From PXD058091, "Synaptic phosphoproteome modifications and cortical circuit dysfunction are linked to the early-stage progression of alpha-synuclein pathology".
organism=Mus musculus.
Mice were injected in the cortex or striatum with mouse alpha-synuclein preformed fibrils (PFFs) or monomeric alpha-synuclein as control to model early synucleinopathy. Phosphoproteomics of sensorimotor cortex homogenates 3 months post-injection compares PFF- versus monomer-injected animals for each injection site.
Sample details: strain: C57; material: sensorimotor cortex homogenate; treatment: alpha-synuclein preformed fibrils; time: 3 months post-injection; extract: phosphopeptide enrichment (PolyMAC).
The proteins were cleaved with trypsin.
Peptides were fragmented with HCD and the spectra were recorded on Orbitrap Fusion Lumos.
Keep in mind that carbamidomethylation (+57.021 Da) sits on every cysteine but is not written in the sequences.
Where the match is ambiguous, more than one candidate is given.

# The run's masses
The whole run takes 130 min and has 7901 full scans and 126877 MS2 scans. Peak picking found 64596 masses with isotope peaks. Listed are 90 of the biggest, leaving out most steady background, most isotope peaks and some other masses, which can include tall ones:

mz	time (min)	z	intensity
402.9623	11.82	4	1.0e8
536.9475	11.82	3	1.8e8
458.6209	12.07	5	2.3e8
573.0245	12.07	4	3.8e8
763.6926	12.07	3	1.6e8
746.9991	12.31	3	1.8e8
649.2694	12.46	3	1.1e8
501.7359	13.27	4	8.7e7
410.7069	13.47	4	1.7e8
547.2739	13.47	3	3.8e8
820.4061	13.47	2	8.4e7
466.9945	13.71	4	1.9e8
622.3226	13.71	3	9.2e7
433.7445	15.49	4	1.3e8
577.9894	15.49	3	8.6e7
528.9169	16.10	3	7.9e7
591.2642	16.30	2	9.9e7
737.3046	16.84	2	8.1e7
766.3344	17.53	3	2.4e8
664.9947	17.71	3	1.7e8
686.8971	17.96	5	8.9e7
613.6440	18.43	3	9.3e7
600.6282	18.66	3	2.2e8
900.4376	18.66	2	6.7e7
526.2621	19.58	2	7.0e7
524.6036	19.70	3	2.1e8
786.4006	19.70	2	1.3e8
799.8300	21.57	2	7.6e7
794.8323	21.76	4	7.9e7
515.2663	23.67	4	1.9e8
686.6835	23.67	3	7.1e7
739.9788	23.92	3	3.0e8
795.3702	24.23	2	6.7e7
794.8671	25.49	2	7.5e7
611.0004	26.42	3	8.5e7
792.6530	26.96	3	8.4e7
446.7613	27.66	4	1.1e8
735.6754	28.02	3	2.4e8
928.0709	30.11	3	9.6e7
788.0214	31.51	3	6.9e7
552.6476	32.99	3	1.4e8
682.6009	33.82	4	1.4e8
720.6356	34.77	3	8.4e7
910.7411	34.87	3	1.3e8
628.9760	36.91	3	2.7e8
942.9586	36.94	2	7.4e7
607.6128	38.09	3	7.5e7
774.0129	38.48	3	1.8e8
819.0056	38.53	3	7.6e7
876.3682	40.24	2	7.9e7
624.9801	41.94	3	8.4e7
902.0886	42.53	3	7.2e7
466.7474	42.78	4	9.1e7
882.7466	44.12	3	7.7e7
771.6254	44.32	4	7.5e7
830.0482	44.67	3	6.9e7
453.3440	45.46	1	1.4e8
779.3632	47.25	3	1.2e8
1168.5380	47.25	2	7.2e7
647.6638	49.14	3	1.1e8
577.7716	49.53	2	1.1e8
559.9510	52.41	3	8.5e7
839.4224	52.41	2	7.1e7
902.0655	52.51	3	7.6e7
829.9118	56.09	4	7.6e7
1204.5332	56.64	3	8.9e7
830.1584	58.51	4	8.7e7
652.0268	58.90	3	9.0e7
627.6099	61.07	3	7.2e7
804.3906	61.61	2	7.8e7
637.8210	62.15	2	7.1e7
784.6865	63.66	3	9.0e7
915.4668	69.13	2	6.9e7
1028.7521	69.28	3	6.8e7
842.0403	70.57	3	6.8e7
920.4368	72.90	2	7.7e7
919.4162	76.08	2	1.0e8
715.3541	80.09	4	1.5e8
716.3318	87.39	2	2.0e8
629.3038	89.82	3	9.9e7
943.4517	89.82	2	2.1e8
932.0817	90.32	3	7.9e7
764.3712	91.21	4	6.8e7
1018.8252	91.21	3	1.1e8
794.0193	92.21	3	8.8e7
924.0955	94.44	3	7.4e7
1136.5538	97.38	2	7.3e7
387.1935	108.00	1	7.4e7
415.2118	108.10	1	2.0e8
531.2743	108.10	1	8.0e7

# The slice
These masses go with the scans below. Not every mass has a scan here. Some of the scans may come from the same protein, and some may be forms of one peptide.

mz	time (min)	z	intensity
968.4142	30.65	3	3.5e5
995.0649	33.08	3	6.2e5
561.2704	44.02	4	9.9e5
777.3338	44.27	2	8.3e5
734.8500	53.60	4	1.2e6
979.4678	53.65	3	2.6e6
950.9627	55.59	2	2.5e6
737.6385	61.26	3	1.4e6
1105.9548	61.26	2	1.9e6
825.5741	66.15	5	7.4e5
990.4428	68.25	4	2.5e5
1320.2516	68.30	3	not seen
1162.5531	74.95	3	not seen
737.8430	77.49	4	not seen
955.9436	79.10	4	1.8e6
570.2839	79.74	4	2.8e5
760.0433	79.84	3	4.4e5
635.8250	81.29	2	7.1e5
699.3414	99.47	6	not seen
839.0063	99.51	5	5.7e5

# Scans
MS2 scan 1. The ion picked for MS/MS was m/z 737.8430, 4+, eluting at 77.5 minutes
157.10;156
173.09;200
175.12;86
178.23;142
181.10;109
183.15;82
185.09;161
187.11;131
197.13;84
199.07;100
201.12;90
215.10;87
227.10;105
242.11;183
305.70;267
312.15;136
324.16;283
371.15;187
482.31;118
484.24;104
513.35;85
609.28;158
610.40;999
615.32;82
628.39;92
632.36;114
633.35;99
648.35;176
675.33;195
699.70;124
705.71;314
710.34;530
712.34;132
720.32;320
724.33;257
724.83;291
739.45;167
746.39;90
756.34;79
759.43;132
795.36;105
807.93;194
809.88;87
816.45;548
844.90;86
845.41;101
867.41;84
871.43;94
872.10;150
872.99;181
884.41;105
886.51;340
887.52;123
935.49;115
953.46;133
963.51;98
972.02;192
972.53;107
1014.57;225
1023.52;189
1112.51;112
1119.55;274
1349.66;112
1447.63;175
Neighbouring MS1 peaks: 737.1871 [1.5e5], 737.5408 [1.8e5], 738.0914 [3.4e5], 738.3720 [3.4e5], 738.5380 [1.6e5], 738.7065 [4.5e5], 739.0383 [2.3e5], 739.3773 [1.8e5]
Annotated peaks:
a2: 157.10
b2: 185.09
y11-18(2+): 609.28
y6: 632.36
y13-98(2+): 675.33
b7: 712.34
y13(2+): 724.33
y13(2+) iso1: 724.83
b8-18: 795.36
y16(2+): 844.90
y16(2+) iso1: 845.41
b9: 884.41
b10-18: 953.46
y13-98: 1349.66
y13: 1447.63
ID: SPPVAMETASTGMAAVPDALDHS[Phospho]PSSTLK (confidence 0.55)
Protein: Reticulon-1 (Rtn1, Q8K0T0), if the peptide is right

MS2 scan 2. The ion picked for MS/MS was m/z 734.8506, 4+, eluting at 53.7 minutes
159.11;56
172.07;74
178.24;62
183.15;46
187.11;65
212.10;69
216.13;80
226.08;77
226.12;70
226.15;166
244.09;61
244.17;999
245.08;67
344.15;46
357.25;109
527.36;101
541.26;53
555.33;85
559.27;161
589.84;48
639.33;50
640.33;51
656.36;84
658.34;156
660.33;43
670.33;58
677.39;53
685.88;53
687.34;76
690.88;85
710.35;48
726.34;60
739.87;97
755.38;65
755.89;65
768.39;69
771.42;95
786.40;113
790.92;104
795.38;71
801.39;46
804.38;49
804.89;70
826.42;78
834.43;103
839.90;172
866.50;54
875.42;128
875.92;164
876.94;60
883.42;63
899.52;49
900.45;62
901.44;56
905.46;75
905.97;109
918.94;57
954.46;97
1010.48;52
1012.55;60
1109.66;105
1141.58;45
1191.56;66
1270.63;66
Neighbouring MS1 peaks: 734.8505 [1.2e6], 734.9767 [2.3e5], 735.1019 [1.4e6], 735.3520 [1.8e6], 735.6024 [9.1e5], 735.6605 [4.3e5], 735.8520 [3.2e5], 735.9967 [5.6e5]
Annotated peaks:
a2: 159.11
b2: 187.11
internal SK: 216.13
internal NE-18: 226.08
y2-18: 226.15
internal NE: 244.09
y2: 244.17
internal DE: 245.08
internal DEV: 344.15
y3: 357.25
y5: 527.36
b5-18: 541.26
y10(2+): 555.33
b5: 559.27
y11-98(2+): 589.84
b6-18: 640.33
b6: 658.34
y12-18(2+): 687.34
y13-98(2+): 690.88
y13(2+): 739.87
b7-18: 768.39
y7: 771.42
b7: 786.40
y15-98(2+): 790.92
y14-18(2+): 795.38
y14(2+): 804.38
y14(2+) iso1: 804.89
y16-98(2+): 826.42
y15(2+): 839.90
y16(2+): 875.42
y16(2+) iso1: 875.92
b8-17: 883.42
y8: 899.52
b8: 900.45
y18-98(2+): 905.46
y18(2+): 954.46
y10: 1109.66
ID: VSKDEVQNEGTAAESDS[Phospho]PLKEDGLLPK (confidence 0.85) or VSKDEVQNEGTAAES[Phospho]DSPLKEDGLLPK (confidence 0.15)
Same sequence; the site is what is uncertain.
Protein: Cell cycle and apoptosis regulator protein 2 (Ccar2, Q8VDP4)

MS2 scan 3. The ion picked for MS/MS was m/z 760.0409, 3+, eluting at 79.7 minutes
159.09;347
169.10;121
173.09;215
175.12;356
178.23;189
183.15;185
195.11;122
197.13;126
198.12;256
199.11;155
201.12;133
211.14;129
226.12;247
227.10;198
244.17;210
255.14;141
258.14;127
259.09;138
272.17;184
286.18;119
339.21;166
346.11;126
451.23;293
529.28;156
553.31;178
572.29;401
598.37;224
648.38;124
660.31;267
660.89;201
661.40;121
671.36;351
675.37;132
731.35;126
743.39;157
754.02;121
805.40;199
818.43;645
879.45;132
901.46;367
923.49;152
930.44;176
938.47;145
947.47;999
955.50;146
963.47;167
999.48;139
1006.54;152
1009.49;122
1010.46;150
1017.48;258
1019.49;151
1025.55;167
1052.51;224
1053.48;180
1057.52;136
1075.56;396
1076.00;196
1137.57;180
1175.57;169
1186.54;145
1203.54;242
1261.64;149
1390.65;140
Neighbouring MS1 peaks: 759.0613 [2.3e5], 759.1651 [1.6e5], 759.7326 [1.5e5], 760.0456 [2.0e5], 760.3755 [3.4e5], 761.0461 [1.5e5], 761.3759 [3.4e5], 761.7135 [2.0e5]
Annotated peaks:
imm W: 159.09
y1: 175.12
b2-18: 198.12
b2-17: 199.11
y2-17: 255.14
internal KE: 258.14
internal EE: 259.09
y2: 272.17
internal CGQ: 346.11
y8-18(2+): 529.28
y4: 572.29
b6: 660.31
y5: 671.36
y6: 818.43
y7-17: 930.44
y7: 947.47
b9: 1017.48
b17(2+): 1052.51
y8: 1075.56
b10: 1203.54
y9: 1261.64
ID: KSCGQVVEEWKEFVWNPR (confidence 0.99)
Protein: Sodium/potassium-transporting ATPase subunit beta-2 (Atp1b2, P14231)

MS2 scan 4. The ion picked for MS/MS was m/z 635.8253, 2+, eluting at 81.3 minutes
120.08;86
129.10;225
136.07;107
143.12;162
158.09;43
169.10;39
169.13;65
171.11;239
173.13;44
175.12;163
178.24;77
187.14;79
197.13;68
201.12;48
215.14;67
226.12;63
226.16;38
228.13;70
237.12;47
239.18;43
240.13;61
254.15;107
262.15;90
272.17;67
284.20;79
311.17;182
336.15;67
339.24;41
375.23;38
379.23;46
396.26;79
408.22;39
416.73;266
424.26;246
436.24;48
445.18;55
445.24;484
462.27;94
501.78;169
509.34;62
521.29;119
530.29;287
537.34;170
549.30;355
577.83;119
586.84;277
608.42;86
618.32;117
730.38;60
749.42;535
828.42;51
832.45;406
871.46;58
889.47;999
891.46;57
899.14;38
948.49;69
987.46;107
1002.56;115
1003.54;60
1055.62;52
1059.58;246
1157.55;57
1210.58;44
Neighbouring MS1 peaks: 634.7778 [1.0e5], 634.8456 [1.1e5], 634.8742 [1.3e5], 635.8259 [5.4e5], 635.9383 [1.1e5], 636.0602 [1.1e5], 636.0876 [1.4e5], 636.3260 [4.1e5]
Annotated peaks:
a2: 143.12
y1-17: 158.09
b2: 171.11
internal LS-28: 173.13
y1: 175.12
internal LS: 201.12
internal GLG: 228.13
y2: 262.15
b3: 284.20
y3: 375.23
y8-98(2+): 416.73
b5-98: 424.26
y4-17: 445.24
y4: 462.27
y10-98(2+): 501.78
y11-98(2+): 530.29
b6-98: 537.34
y5: 549.30
precursor-98(2+): 586.84
y6-18: 618.32
y7: 749.42
y8-98: 832.45
y9-98: 889.47
y9: 987.46
y10-98: 1002.56
y11-98: 1059.58
y11: 1157.55
ID: LGLGT[Phospho]LSSSLSR (confidence 0.98)
Protein: Myotubularin-related protein 5 (Sbf1, Q6ZPE2)

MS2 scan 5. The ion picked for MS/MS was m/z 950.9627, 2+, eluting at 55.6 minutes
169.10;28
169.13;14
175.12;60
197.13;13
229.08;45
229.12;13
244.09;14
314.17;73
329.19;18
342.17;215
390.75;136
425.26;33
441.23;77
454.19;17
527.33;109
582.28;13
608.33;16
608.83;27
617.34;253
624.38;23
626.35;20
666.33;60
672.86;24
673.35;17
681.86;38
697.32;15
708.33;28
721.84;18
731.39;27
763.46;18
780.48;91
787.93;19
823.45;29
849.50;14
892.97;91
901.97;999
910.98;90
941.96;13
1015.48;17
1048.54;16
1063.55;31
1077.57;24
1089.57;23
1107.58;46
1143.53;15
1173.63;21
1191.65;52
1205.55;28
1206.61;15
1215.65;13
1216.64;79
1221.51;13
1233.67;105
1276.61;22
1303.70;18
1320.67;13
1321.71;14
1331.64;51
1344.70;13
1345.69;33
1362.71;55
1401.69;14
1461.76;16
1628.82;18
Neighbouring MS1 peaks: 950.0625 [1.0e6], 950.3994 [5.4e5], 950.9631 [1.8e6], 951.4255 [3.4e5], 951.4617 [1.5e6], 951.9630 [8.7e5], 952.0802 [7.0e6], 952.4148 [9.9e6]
Annotated peaks: none made
ID: no confident match

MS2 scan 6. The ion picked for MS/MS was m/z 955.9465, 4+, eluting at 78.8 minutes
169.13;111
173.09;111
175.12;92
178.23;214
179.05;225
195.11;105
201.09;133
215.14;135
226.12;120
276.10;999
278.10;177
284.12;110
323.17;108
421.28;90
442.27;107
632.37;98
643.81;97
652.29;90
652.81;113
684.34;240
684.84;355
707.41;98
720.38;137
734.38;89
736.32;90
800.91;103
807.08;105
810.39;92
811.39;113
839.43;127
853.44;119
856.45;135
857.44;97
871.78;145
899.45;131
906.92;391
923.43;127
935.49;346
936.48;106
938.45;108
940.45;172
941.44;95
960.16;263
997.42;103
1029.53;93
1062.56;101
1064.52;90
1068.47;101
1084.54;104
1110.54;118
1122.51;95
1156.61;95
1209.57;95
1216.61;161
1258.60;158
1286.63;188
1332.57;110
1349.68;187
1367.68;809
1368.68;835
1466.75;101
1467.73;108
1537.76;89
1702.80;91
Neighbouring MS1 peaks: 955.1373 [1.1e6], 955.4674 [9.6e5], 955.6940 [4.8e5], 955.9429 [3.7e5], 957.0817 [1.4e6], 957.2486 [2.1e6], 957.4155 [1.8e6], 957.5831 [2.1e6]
Annotated peaks:
a2: 215.14
internal GPA: 226.12
internal PDA: 284.12
y6: 632.37
y13(2+): 684.34
y13(2+) iso1: 684.84
y8-17: 839.43
y8: 856.45
b9-98: 940.45
y33(3+): 1110.54
b26(2+): 1332.57
y13-18: 1349.68
y13: 1367.68
y13 iso1: 1368.68
y14: 1466.75
y15: 1537.76
ID: ELCSGPARS[Phospho]PPVAMETASTGMAAVPDALDHSPSSTLK at M+2 (confidence 0.30) or ELCS[Phospho]GPARSPPVAMETASTGMAAVPDALDHSPSSTLK at M+2 (confidence 0.10) or ELCSGPARSPPVAMETAST[Phospho]GMAAVPDALDHSPSSTLK at M+2 (confidence 0.05) or ELCSGPARSPPVAMETAS[Phospho]TGMAAVPDALDHSPSSTLK at M+2 (confidence 0.05)
Same sequence; the site is what is uncertain.
Protein: Reticulon-1 (Rtn1, Q8K0T0), if the peptide is right

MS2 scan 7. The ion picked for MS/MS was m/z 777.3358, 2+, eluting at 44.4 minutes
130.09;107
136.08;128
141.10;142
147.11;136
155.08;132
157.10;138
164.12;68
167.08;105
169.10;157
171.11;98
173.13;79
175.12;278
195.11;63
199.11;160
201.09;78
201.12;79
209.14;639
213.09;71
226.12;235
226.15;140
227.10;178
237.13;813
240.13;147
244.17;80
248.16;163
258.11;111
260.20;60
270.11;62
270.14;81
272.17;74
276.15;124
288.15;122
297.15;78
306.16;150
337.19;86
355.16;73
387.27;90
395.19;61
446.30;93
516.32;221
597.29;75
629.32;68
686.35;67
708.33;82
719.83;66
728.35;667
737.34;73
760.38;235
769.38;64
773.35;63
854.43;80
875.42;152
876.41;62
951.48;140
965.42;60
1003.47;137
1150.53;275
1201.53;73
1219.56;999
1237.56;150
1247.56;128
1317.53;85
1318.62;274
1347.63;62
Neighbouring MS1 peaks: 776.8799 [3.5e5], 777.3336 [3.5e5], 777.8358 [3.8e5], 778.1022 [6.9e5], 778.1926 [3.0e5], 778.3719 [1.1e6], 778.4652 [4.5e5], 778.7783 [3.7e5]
Annotated peaks:
y1: 175.12
a2: 209.14
b2: 237.13
b3-98: 306.16
y3: 387.27
y4: 516.32
precursor-98(2+): 728.35
y6: 760.38
y7: 875.42
y8: 1003.47
y9: 1150.53
y10-98: 1219.56
y10: 1317.53
y11-98: 1318.62
ID: HVS[Phospho]FQDEDEIVR (confidence 0.99)
Protein: Sprouty-related, EVH1 domain-containing protein 1 (Spred1, Q924S8)

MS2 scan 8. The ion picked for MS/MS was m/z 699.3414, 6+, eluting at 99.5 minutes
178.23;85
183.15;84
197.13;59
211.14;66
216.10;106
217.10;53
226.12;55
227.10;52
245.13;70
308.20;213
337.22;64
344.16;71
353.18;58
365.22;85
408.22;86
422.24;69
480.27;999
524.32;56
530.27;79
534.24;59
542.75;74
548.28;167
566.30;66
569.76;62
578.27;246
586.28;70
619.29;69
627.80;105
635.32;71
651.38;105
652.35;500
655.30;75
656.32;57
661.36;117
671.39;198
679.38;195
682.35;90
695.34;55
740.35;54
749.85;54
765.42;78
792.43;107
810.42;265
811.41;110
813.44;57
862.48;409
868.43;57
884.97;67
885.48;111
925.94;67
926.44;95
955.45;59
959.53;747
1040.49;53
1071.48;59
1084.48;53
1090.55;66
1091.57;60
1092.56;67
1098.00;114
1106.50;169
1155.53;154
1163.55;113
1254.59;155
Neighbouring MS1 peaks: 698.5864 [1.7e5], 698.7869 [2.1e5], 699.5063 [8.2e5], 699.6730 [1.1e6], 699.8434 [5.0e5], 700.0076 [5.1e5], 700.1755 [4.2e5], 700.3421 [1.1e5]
Annotated peaks:
internal IP-28: 183.15
internal IP: 211.14
b2: 216.10
internal PE: 227.10
internal PF: 245.13
internal PPL: 308.20
b3: 344.16
internal IPGP: 365.22
y3: 408.22
internal PGPLG: 422.24
y8(2+): 480.27
b9-17(2+): 534.24
b9(2+): 542.75
b10(2+): 578.27
b11-17(2+): 619.29
b11(2+): 627.80
y5-17: 635.32
y5: 652.35
y6: 765.42
y7: 862.48
y17(2+): 884.97
y17(2+) iso1: 885.48
b8: 955.45
y8: 959.53
b9: 1084.48
b21-98(2+): 1106.50
b10: 1155.53
b11: 1254.59
ID: SQQQKPEEEAVSSSQS[Phospho]PTATEIPGPLGSGLMPPLPFFNK (confidence 0.50) or SQQQKPEEEAVSSS[Phospho]QSPTATEIPGPLGSGLMPPLPFFNK (confidence 0.15) or SQQQKPEEEAVSS[Phospho]SQSPTATEIPGPLGSGLMPPLPFFNK (confidence 0.15) or SQQQKPEEEAVS[Phospho]SSQSPTATEIPGPLGSGLMPPLPFFNK (confidence 0.05)
Same sequence; the site is what is uncertain.
Protein: Reticulon-1 (Rtn1, Q8K0T0)

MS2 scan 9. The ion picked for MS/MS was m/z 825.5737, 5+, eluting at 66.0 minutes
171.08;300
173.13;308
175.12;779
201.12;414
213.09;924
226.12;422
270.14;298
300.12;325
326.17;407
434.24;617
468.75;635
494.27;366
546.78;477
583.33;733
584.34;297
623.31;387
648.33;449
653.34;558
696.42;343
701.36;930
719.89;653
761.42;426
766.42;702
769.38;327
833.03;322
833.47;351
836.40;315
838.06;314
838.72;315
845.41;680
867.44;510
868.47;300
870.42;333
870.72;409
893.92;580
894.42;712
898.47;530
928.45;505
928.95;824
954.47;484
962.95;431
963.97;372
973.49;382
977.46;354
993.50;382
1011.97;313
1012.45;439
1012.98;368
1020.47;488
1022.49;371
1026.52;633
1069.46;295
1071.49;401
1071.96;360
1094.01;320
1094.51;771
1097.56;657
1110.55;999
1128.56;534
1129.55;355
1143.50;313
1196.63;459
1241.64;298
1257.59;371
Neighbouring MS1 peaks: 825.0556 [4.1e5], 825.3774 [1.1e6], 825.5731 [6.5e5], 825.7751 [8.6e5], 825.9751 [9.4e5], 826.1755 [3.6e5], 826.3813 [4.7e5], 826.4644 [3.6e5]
Annotated peaks:
y1: 175.12
internal SPD: 300.12
internal PDI: 326.17
b8(2+): 434.24
b9-18(2+): 468.75
y5: 583.33
b6: 653.34
y6: 696.42
b7: 766.42
y7: 833.47
y14(2+): 845.41
y16-98(2+): 928.45
y16-98(2+) iso1: 928.95
y18-98(2+): 1069.46
b11-18: 1110.55
b11: 1128.56
b12: 1241.64
ID: RPPSQSLTSSSLSSPDIFDS[Phospho]PS[Phospho]PEEDKEEHISLAHR at M+1 (confidence 0.80) or RPPSQSLTSSSLSS[Phospho]PDIFDSPS[Phospho]PEEDKEEHISLAHR at M+1 (confidence 0.05)
Same sequence; the site is what is uncertain.
Protein: SH3 domain-containing kinase-binding protein 1 (Sh3kbp1, Q8R550)

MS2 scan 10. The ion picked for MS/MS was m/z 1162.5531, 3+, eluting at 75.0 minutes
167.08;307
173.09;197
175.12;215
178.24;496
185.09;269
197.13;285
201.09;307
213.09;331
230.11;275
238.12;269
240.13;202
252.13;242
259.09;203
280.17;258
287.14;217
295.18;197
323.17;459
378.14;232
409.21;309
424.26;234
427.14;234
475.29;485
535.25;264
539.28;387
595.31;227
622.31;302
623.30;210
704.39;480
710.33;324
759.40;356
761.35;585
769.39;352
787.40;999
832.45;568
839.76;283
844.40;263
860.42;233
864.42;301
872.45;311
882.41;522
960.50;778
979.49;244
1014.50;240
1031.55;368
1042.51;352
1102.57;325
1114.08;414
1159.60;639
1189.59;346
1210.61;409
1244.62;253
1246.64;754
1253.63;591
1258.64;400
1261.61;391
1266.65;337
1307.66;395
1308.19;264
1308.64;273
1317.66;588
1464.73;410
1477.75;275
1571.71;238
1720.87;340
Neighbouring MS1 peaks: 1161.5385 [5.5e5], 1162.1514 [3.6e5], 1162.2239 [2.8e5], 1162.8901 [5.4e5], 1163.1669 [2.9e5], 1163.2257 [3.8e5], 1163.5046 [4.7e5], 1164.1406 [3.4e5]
Annotated peaks:
b2: 173.09
internal S[Phospho]PL: 378.14
y4: 475.29
internal PPTKD: 539.28
y6: 704.39
y7: 832.45
b9-98: 882.41
y8: 960.50
y9: 1031.55
y10: 1102.57
y11: 1159.60
y24-18(2+): 1244.62
y12: 1246.64
y24(2+): 1253.63
y13: 1317.66
y14: 1464.73
ID: TADSVS[Phospho]PLEPPTKDTFPSAFASGAAQQTQTQVK (confidence 0.70) or TADS[Phospho]VSPLEPPTKDTFPSAFASGAAQQTQTQVK (confidence 0.15)
Same sequence; the site is what is uncertain.
Protein: Synergin gamma (Synrg, Q5SV85)

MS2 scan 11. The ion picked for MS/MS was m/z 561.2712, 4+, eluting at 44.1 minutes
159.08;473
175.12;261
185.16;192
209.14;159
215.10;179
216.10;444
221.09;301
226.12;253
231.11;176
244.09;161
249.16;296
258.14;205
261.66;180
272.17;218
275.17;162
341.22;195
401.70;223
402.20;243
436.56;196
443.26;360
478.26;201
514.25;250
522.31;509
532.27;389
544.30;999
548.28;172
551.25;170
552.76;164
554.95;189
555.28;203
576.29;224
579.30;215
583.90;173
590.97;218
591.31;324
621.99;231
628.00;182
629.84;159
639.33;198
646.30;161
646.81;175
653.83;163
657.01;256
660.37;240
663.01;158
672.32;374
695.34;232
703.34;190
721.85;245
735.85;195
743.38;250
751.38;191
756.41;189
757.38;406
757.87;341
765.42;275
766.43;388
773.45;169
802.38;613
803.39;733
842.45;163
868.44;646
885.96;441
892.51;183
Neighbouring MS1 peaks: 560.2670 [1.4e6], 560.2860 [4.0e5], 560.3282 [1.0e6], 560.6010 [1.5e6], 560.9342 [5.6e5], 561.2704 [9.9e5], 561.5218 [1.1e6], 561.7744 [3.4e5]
Annotated peaks:
b2: 159.08
y2-17: 258.14
y2: 275.17
y4: 532.27
y10(2+): 629.84
y5: 660.37
y17(3+): 695.34
y12(2+): 751.38
y6-17: 756.41
y6: 773.45
y14-98(2+): 842.45
y15-98(2+): 885.96
ID: SASQSS[Phospho]LDKLDQELKEQQK (confidence 0.80) or SASQS[Phospho]SLDKLDQELKEQQK (confidence 0.20)
Same sequence; the site is what is uncertain.
Protein: C-Jun-amino-terminal kinase-interacting protein 4 (Spag9, Q58A65)

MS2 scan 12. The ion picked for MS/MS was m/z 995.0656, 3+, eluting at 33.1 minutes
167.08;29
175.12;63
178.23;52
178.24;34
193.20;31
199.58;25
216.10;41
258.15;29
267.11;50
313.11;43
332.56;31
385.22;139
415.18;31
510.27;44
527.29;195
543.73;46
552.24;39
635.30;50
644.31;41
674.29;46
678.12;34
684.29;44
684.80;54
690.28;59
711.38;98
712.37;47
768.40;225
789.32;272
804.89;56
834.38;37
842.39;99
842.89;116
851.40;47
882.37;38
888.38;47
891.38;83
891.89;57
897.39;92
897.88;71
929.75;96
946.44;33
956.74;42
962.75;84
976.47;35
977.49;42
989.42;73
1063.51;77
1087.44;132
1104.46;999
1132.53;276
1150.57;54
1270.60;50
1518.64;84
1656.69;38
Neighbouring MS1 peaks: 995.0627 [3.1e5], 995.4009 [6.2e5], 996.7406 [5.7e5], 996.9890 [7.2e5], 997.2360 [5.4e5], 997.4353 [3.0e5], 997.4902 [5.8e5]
Annotated peaks:
y1: 175.12
internal EH: 267.11
b3: 385.22
internal PSTE: 415.18
y5-17: 510.27
y5: 527.29
b9-18(2+): 543.73
internal PSTEH: 552.24
b5: 674.29
y13-98(2+): 684.29
y13-98(2+) iso1: 684.80
y7: 711.38
y8: 768.40
b6: 789.32
y17-98(2+): 891.38
y11-98: 1063.51
b9-17: 1087.44
b9: 1104.46
b13: 1518.64
ID: RLDCEDVTDPSTEHS[Phospho]S[Phospho]PEGPSPGPTR (confidence 0.85)
Protein: Transmembrane protein 200C (Tmem200c, J3QK46)

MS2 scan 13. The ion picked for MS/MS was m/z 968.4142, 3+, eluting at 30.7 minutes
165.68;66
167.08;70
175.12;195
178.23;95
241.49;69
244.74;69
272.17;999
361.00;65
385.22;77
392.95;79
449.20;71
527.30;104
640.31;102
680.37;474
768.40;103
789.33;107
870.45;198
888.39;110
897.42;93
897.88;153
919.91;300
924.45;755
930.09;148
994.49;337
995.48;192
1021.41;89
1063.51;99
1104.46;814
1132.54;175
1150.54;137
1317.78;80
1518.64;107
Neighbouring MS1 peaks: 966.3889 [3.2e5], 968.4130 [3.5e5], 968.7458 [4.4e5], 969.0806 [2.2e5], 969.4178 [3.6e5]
Against scan 12, the neutral mass is about 79.95 Da lighter. The peaks in common include that scan's b3, b6, b9, b13, y1, y5 and y8.
Annotated peaks:
y1: 175.12
b3: 385.22
y5: 527.30
y8: 768.40
b6: 789.33
b7: 888.39
y10: 994.49
y11-98: 1063.51
b9: 1104.46
y12-98: 1150.54
b13: 1518.64
ID: RLDCEDVTDPSTEHSS[Phospho]PEGPSPGPTR (confidence 0.85) or RLDCEDVTDPSTEHS[Phospho]SPEGPSPGPTR (confidence 0.05)
Same sequence; the site is what is uncertain.
Protein: Transmembrane protein 200C (Tmem200c, J3QK46)

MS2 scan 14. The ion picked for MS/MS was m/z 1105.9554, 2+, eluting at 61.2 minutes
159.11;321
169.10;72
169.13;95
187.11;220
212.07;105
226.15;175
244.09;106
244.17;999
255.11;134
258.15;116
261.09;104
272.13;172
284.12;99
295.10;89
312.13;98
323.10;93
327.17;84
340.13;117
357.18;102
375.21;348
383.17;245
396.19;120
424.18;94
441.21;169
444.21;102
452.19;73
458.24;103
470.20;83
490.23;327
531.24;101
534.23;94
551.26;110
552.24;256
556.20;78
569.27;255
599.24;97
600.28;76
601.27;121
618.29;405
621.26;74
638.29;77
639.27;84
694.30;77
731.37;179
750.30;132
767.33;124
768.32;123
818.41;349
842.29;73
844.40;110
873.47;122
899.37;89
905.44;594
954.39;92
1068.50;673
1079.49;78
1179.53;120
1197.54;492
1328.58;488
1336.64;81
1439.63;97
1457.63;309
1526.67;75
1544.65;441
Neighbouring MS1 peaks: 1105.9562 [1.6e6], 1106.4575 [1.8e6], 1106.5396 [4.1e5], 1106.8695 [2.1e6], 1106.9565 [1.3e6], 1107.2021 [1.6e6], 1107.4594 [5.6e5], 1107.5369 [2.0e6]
Annotated peaks:
a2: 159.11
b2-18: 169.10
b2: 187.11
y2-18: 226.15
internal QD: 244.09
y2: 244.17
b3: 258.15
internal EM: 261.09
b4-98: 327.17
internal LQD: 357.18
y3: 375.21
b5-98: 441.21
internal SLQD: 444.21
y4: 490.23
b6-98: 569.27
y5-18: 600.28
y5-17: 601.27
y5: 618.29
y6: 731.37
y7: 818.41
y8: 905.44
y9: 1068.50
y10-18: 1179.53
y10: 1197.54
y11: 1328.58
y12-18: 1439.63
y12: 1457.63
y13: 1544.65
ID: SVAS[Phospho]NQSEMEYSSLQDMPK (confidence 0.99)
Protein: Cell cycle and apoptosis regulator protein 2 (Ccar2, Q8VDP4)

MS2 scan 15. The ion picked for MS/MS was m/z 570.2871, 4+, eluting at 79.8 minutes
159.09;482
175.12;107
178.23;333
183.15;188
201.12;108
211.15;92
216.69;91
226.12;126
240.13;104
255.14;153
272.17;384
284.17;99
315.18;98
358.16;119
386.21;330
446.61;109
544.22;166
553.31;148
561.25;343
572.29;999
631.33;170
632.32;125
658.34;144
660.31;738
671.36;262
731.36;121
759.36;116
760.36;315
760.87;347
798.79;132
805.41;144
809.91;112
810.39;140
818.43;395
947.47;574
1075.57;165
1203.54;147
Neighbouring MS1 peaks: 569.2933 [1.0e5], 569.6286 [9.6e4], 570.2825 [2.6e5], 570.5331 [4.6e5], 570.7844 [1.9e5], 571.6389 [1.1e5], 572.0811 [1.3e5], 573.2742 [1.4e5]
The same neutral mass as scan 3, in a different charge state and at about the same time. Shared peaks include that scan's b10, y1, y2, y4, y5, y6, y7 and y8.
Annotated peaks:
imm W: 159.09
y1: 175.12
y2-17: 255.14
y2: 272.17
internal WK: 315.18
internal VEE: 358.16
y3: 386.21
b5-17: 544.22
b5: 561.25
y4: 572.29
y9(2+): 631.33
a6: 632.32
b6: 660.31
y5: 671.36
y11(2+): 760.36
y12(2+): 809.91
y6: 818.43
y7: 947.47
y8: 1075.57
b10: 1203.54
ID: KSCGQVVEEWKEFVWNPR (confidence 0.90)
Protein: Sodium/potassium-transporting ATPase subunit beta-2 (Atp1b2, P14231)

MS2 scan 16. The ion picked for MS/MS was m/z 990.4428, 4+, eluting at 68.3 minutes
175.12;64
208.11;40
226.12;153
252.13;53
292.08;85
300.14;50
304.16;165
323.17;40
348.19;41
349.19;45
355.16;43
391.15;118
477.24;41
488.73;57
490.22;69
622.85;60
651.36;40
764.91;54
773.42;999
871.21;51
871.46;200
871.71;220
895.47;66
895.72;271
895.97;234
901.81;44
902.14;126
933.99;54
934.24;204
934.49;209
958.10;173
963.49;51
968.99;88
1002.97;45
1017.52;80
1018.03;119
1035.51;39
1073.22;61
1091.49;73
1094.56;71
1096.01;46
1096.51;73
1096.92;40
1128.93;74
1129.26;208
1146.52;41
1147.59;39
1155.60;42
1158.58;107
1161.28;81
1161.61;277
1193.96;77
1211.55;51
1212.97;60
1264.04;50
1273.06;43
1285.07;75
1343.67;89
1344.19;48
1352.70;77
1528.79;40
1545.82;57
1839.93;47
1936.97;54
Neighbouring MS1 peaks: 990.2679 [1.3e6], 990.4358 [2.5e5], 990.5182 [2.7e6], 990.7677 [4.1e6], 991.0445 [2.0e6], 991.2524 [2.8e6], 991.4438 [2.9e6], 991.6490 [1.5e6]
Annotated peaks:
y1: 175.12
b3: 348.19
y18(2+): 1002.97
y20(2+): 1096.01
y20(2+) iso1: 1096.51
y21(2+): 1146.52
y12-17: 1343.67
ID: ALYLEPSDGVS[Phospho]PTQETGEAQSQDDERSALDVASEQR (confidence 0.45) or ALYLEPS[Phospho]DGVSPTQETGEAQSQDDERSALDVASEQR (confidence 0.10)
Same sequence; the site is what is uncertain.
Protein: Myotubularin-related protein 5 (Sbf1, Q6ZPE2), if the peptide is right

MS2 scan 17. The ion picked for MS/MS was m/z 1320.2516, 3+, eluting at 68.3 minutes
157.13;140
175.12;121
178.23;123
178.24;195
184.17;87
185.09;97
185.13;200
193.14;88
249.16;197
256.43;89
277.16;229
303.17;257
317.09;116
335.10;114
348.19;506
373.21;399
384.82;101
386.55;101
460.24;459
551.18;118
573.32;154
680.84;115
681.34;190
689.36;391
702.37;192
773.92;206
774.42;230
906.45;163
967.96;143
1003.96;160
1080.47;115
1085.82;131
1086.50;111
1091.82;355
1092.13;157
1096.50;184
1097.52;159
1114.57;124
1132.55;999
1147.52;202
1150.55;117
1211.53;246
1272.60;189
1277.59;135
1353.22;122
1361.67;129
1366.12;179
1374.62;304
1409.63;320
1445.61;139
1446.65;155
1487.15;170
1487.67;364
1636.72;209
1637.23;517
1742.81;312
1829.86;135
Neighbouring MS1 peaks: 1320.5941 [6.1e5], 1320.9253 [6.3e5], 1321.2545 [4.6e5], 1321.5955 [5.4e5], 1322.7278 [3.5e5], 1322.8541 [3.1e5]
Annotated peaks:
a2: 157.13
y1: 175.12
b2: 185.13
y2: 303.17
b3: 348.19
y12(2+): 680.84
y12(2+) iso1: 681.34
y6: 689.36
b7: 774.42
y30(2+): 1636.72
y30(2+) iso1: 1637.23
ID: ALYLEPSDGVS[Phospho]PTQETGEAQSQDDERSALDVASEQR (confidence 0.25) or ALYLEPSDGVSPTQETGEAQS[Phospho]QDDERSALDVASEQR (confidence 0.15) or ALYLEPSDGVSPT[Phospho]QETGEAQSQDDERSALDVASEQR (confidence 0.05) or ALYLEPSDGVSPTQET[Phospho]GEAQSQDDERSALDVASEQR (confidence 0.05)
Same sequence; the site is what is uncertain.
Protein: Myotubularin-related protein 5 (Sbf1, Q6ZPE2), if the peptide is right

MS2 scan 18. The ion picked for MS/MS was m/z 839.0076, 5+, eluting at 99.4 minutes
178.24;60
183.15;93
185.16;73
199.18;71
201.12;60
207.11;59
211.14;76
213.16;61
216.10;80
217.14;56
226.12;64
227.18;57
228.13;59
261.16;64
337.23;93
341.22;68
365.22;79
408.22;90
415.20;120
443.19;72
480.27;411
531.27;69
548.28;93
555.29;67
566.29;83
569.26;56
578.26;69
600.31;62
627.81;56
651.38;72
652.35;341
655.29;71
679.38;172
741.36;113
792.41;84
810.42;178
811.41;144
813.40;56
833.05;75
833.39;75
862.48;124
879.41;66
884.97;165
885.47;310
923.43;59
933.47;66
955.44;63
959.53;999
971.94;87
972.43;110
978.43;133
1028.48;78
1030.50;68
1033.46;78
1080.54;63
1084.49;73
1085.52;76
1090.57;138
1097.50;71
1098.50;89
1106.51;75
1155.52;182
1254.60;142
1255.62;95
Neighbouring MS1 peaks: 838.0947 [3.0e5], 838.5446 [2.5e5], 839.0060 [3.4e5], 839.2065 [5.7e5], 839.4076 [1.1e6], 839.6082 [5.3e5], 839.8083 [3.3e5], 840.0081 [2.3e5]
Annotated peaks:
internal IP-28: 183.15
internal IP: 211.14
b2: 216.10
y2: 261.16
internal IPGP: 365.22
y3: 408.22
y8(2+): 480.27
y4: 555.29
b10-18(2+): 569.26
b10(2+): 578.26
b5: 600.31
b11(2+): 627.81
y5: 652.35
internal PEEEAV: 655.29
y7: 862.48
y17(2+): 884.97
y17(2+) iso1: 885.47
b8: 955.44
y8: 959.53
b9: 1084.49
y9: 1090.57
b21-98(2+): 1106.51
b10: 1155.52
b11: 1254.60
ID: SQQQKPEEEAVSSSQS[Phospho]PTATEIPGPLGSGLMPPLPFFNK (confidence 0.50) or SQQQKPEEEAVSSS[Phospho]QSPTATEIPGPLGSGLMPPLPFFNK (confidence 0.15) or SQQQKPEEEAVSS[Phospho]SQSPTATEIPGPLGSGLMPPLPFFNK (confidence 0.10) or SQQQKPEEEAVS[Phospho]SSQSPTATEIPGPLGSGLMPPLPFFNK (confidence 0.05)
Same sequence; the site is what is uncertain.
Protein: Reticulon-1 (Rtn1, Q8K0T0), if the peptide is right

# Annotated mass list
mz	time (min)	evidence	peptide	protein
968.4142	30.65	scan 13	RLDCEDVTDPSTEHSS[Phospho]PEGPSPGPTR (site uncertain)	Tmem200c
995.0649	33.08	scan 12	RLDCEDVTDPSTEHS[Phospho]S[Phospho]PEGPSPGPTR	Tmem200c
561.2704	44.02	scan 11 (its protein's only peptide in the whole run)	SASQSS[Phospho]LDKLDQELKEQQK (site uncertain)	Spag9 (rests on one peptide)
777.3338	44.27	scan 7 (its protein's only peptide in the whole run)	HVS[Phospho]FQDEDEIVR	Spred1 (rests on one peptide)
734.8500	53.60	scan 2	VSKDEVQNEGTAAESDS[Phospho]PLKEDGLLPK (site uncertain)	Ccar2
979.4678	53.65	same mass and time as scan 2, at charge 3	VSKDEVQNEGTAAESDS[Phospho]PLKEDGLLPK (site uncertain)	Ccar2
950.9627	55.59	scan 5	not assigned	-
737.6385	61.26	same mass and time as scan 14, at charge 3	SVAS[Phospho]NQSEMEYSSLQDMPK	Ccar2
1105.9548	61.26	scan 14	SVAS[Phospho]NQSEMEYSSLQDMPK	Ccar2
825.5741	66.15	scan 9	RPPSQSLTSSSLSSPDIFDS[Phospho]PS[Phospho]PEEDKEEHISLAHR at M+1 (site uncertain)	Sh3kbp1
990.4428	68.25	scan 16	ALYLEPSDGVS[Phospho]PTQETGEAQSQDDERSALDVASEQR (only a guess)	Sbf1, if the peptide is right
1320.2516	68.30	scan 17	ALYLEPSDGVS[Phospho]PTQETGEAQSQDDERSALDVASEQR (only a guess)	Sbf1, if the peptide is right
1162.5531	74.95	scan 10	TADSVS[Phospho]PLEPPTKDTFPSAFASGAAQQTQTQVK (site uncertain)	Synrg
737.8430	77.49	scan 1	SPPVAMETASTGMAAVPDALDHS[Phospho]PSSTLK (uncertain)	Rtn1, if the peptide is right
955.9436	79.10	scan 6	ELCSGPARS[Phospho]PPVAMETASTGMAAVPDALDHSPSSTLK at M+2 (only a guess)	Rtn1, if the peptide is right
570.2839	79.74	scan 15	KSCGQVVEEWKEFVWNPR	Atp1b2
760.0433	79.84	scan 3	KSCGQVVEEWKEFVWNPR	Atp1b2
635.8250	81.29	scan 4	LGLGT[Phospho]LSSSLSR	Sbf1
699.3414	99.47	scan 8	SQQQKPEEEAVSSSQS[Phospho]PTATEIPGPLGSGLMPPLPFFNK (site uncertain)	Rtn1
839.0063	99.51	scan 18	SQQQKPEEEAVSSSQS[Phospho]PTATEIPGPLGSGLMPPLPFFNK (uncertain)	Rtn1, if the peptide is right

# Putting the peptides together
- Scans 2 and 14: 2 peptides of Cell cycle and apoptosis regulator protein 2 (Ccar2, Q8VDP4). These scans cover residues 596-622 and 674-692 of its 922 residues.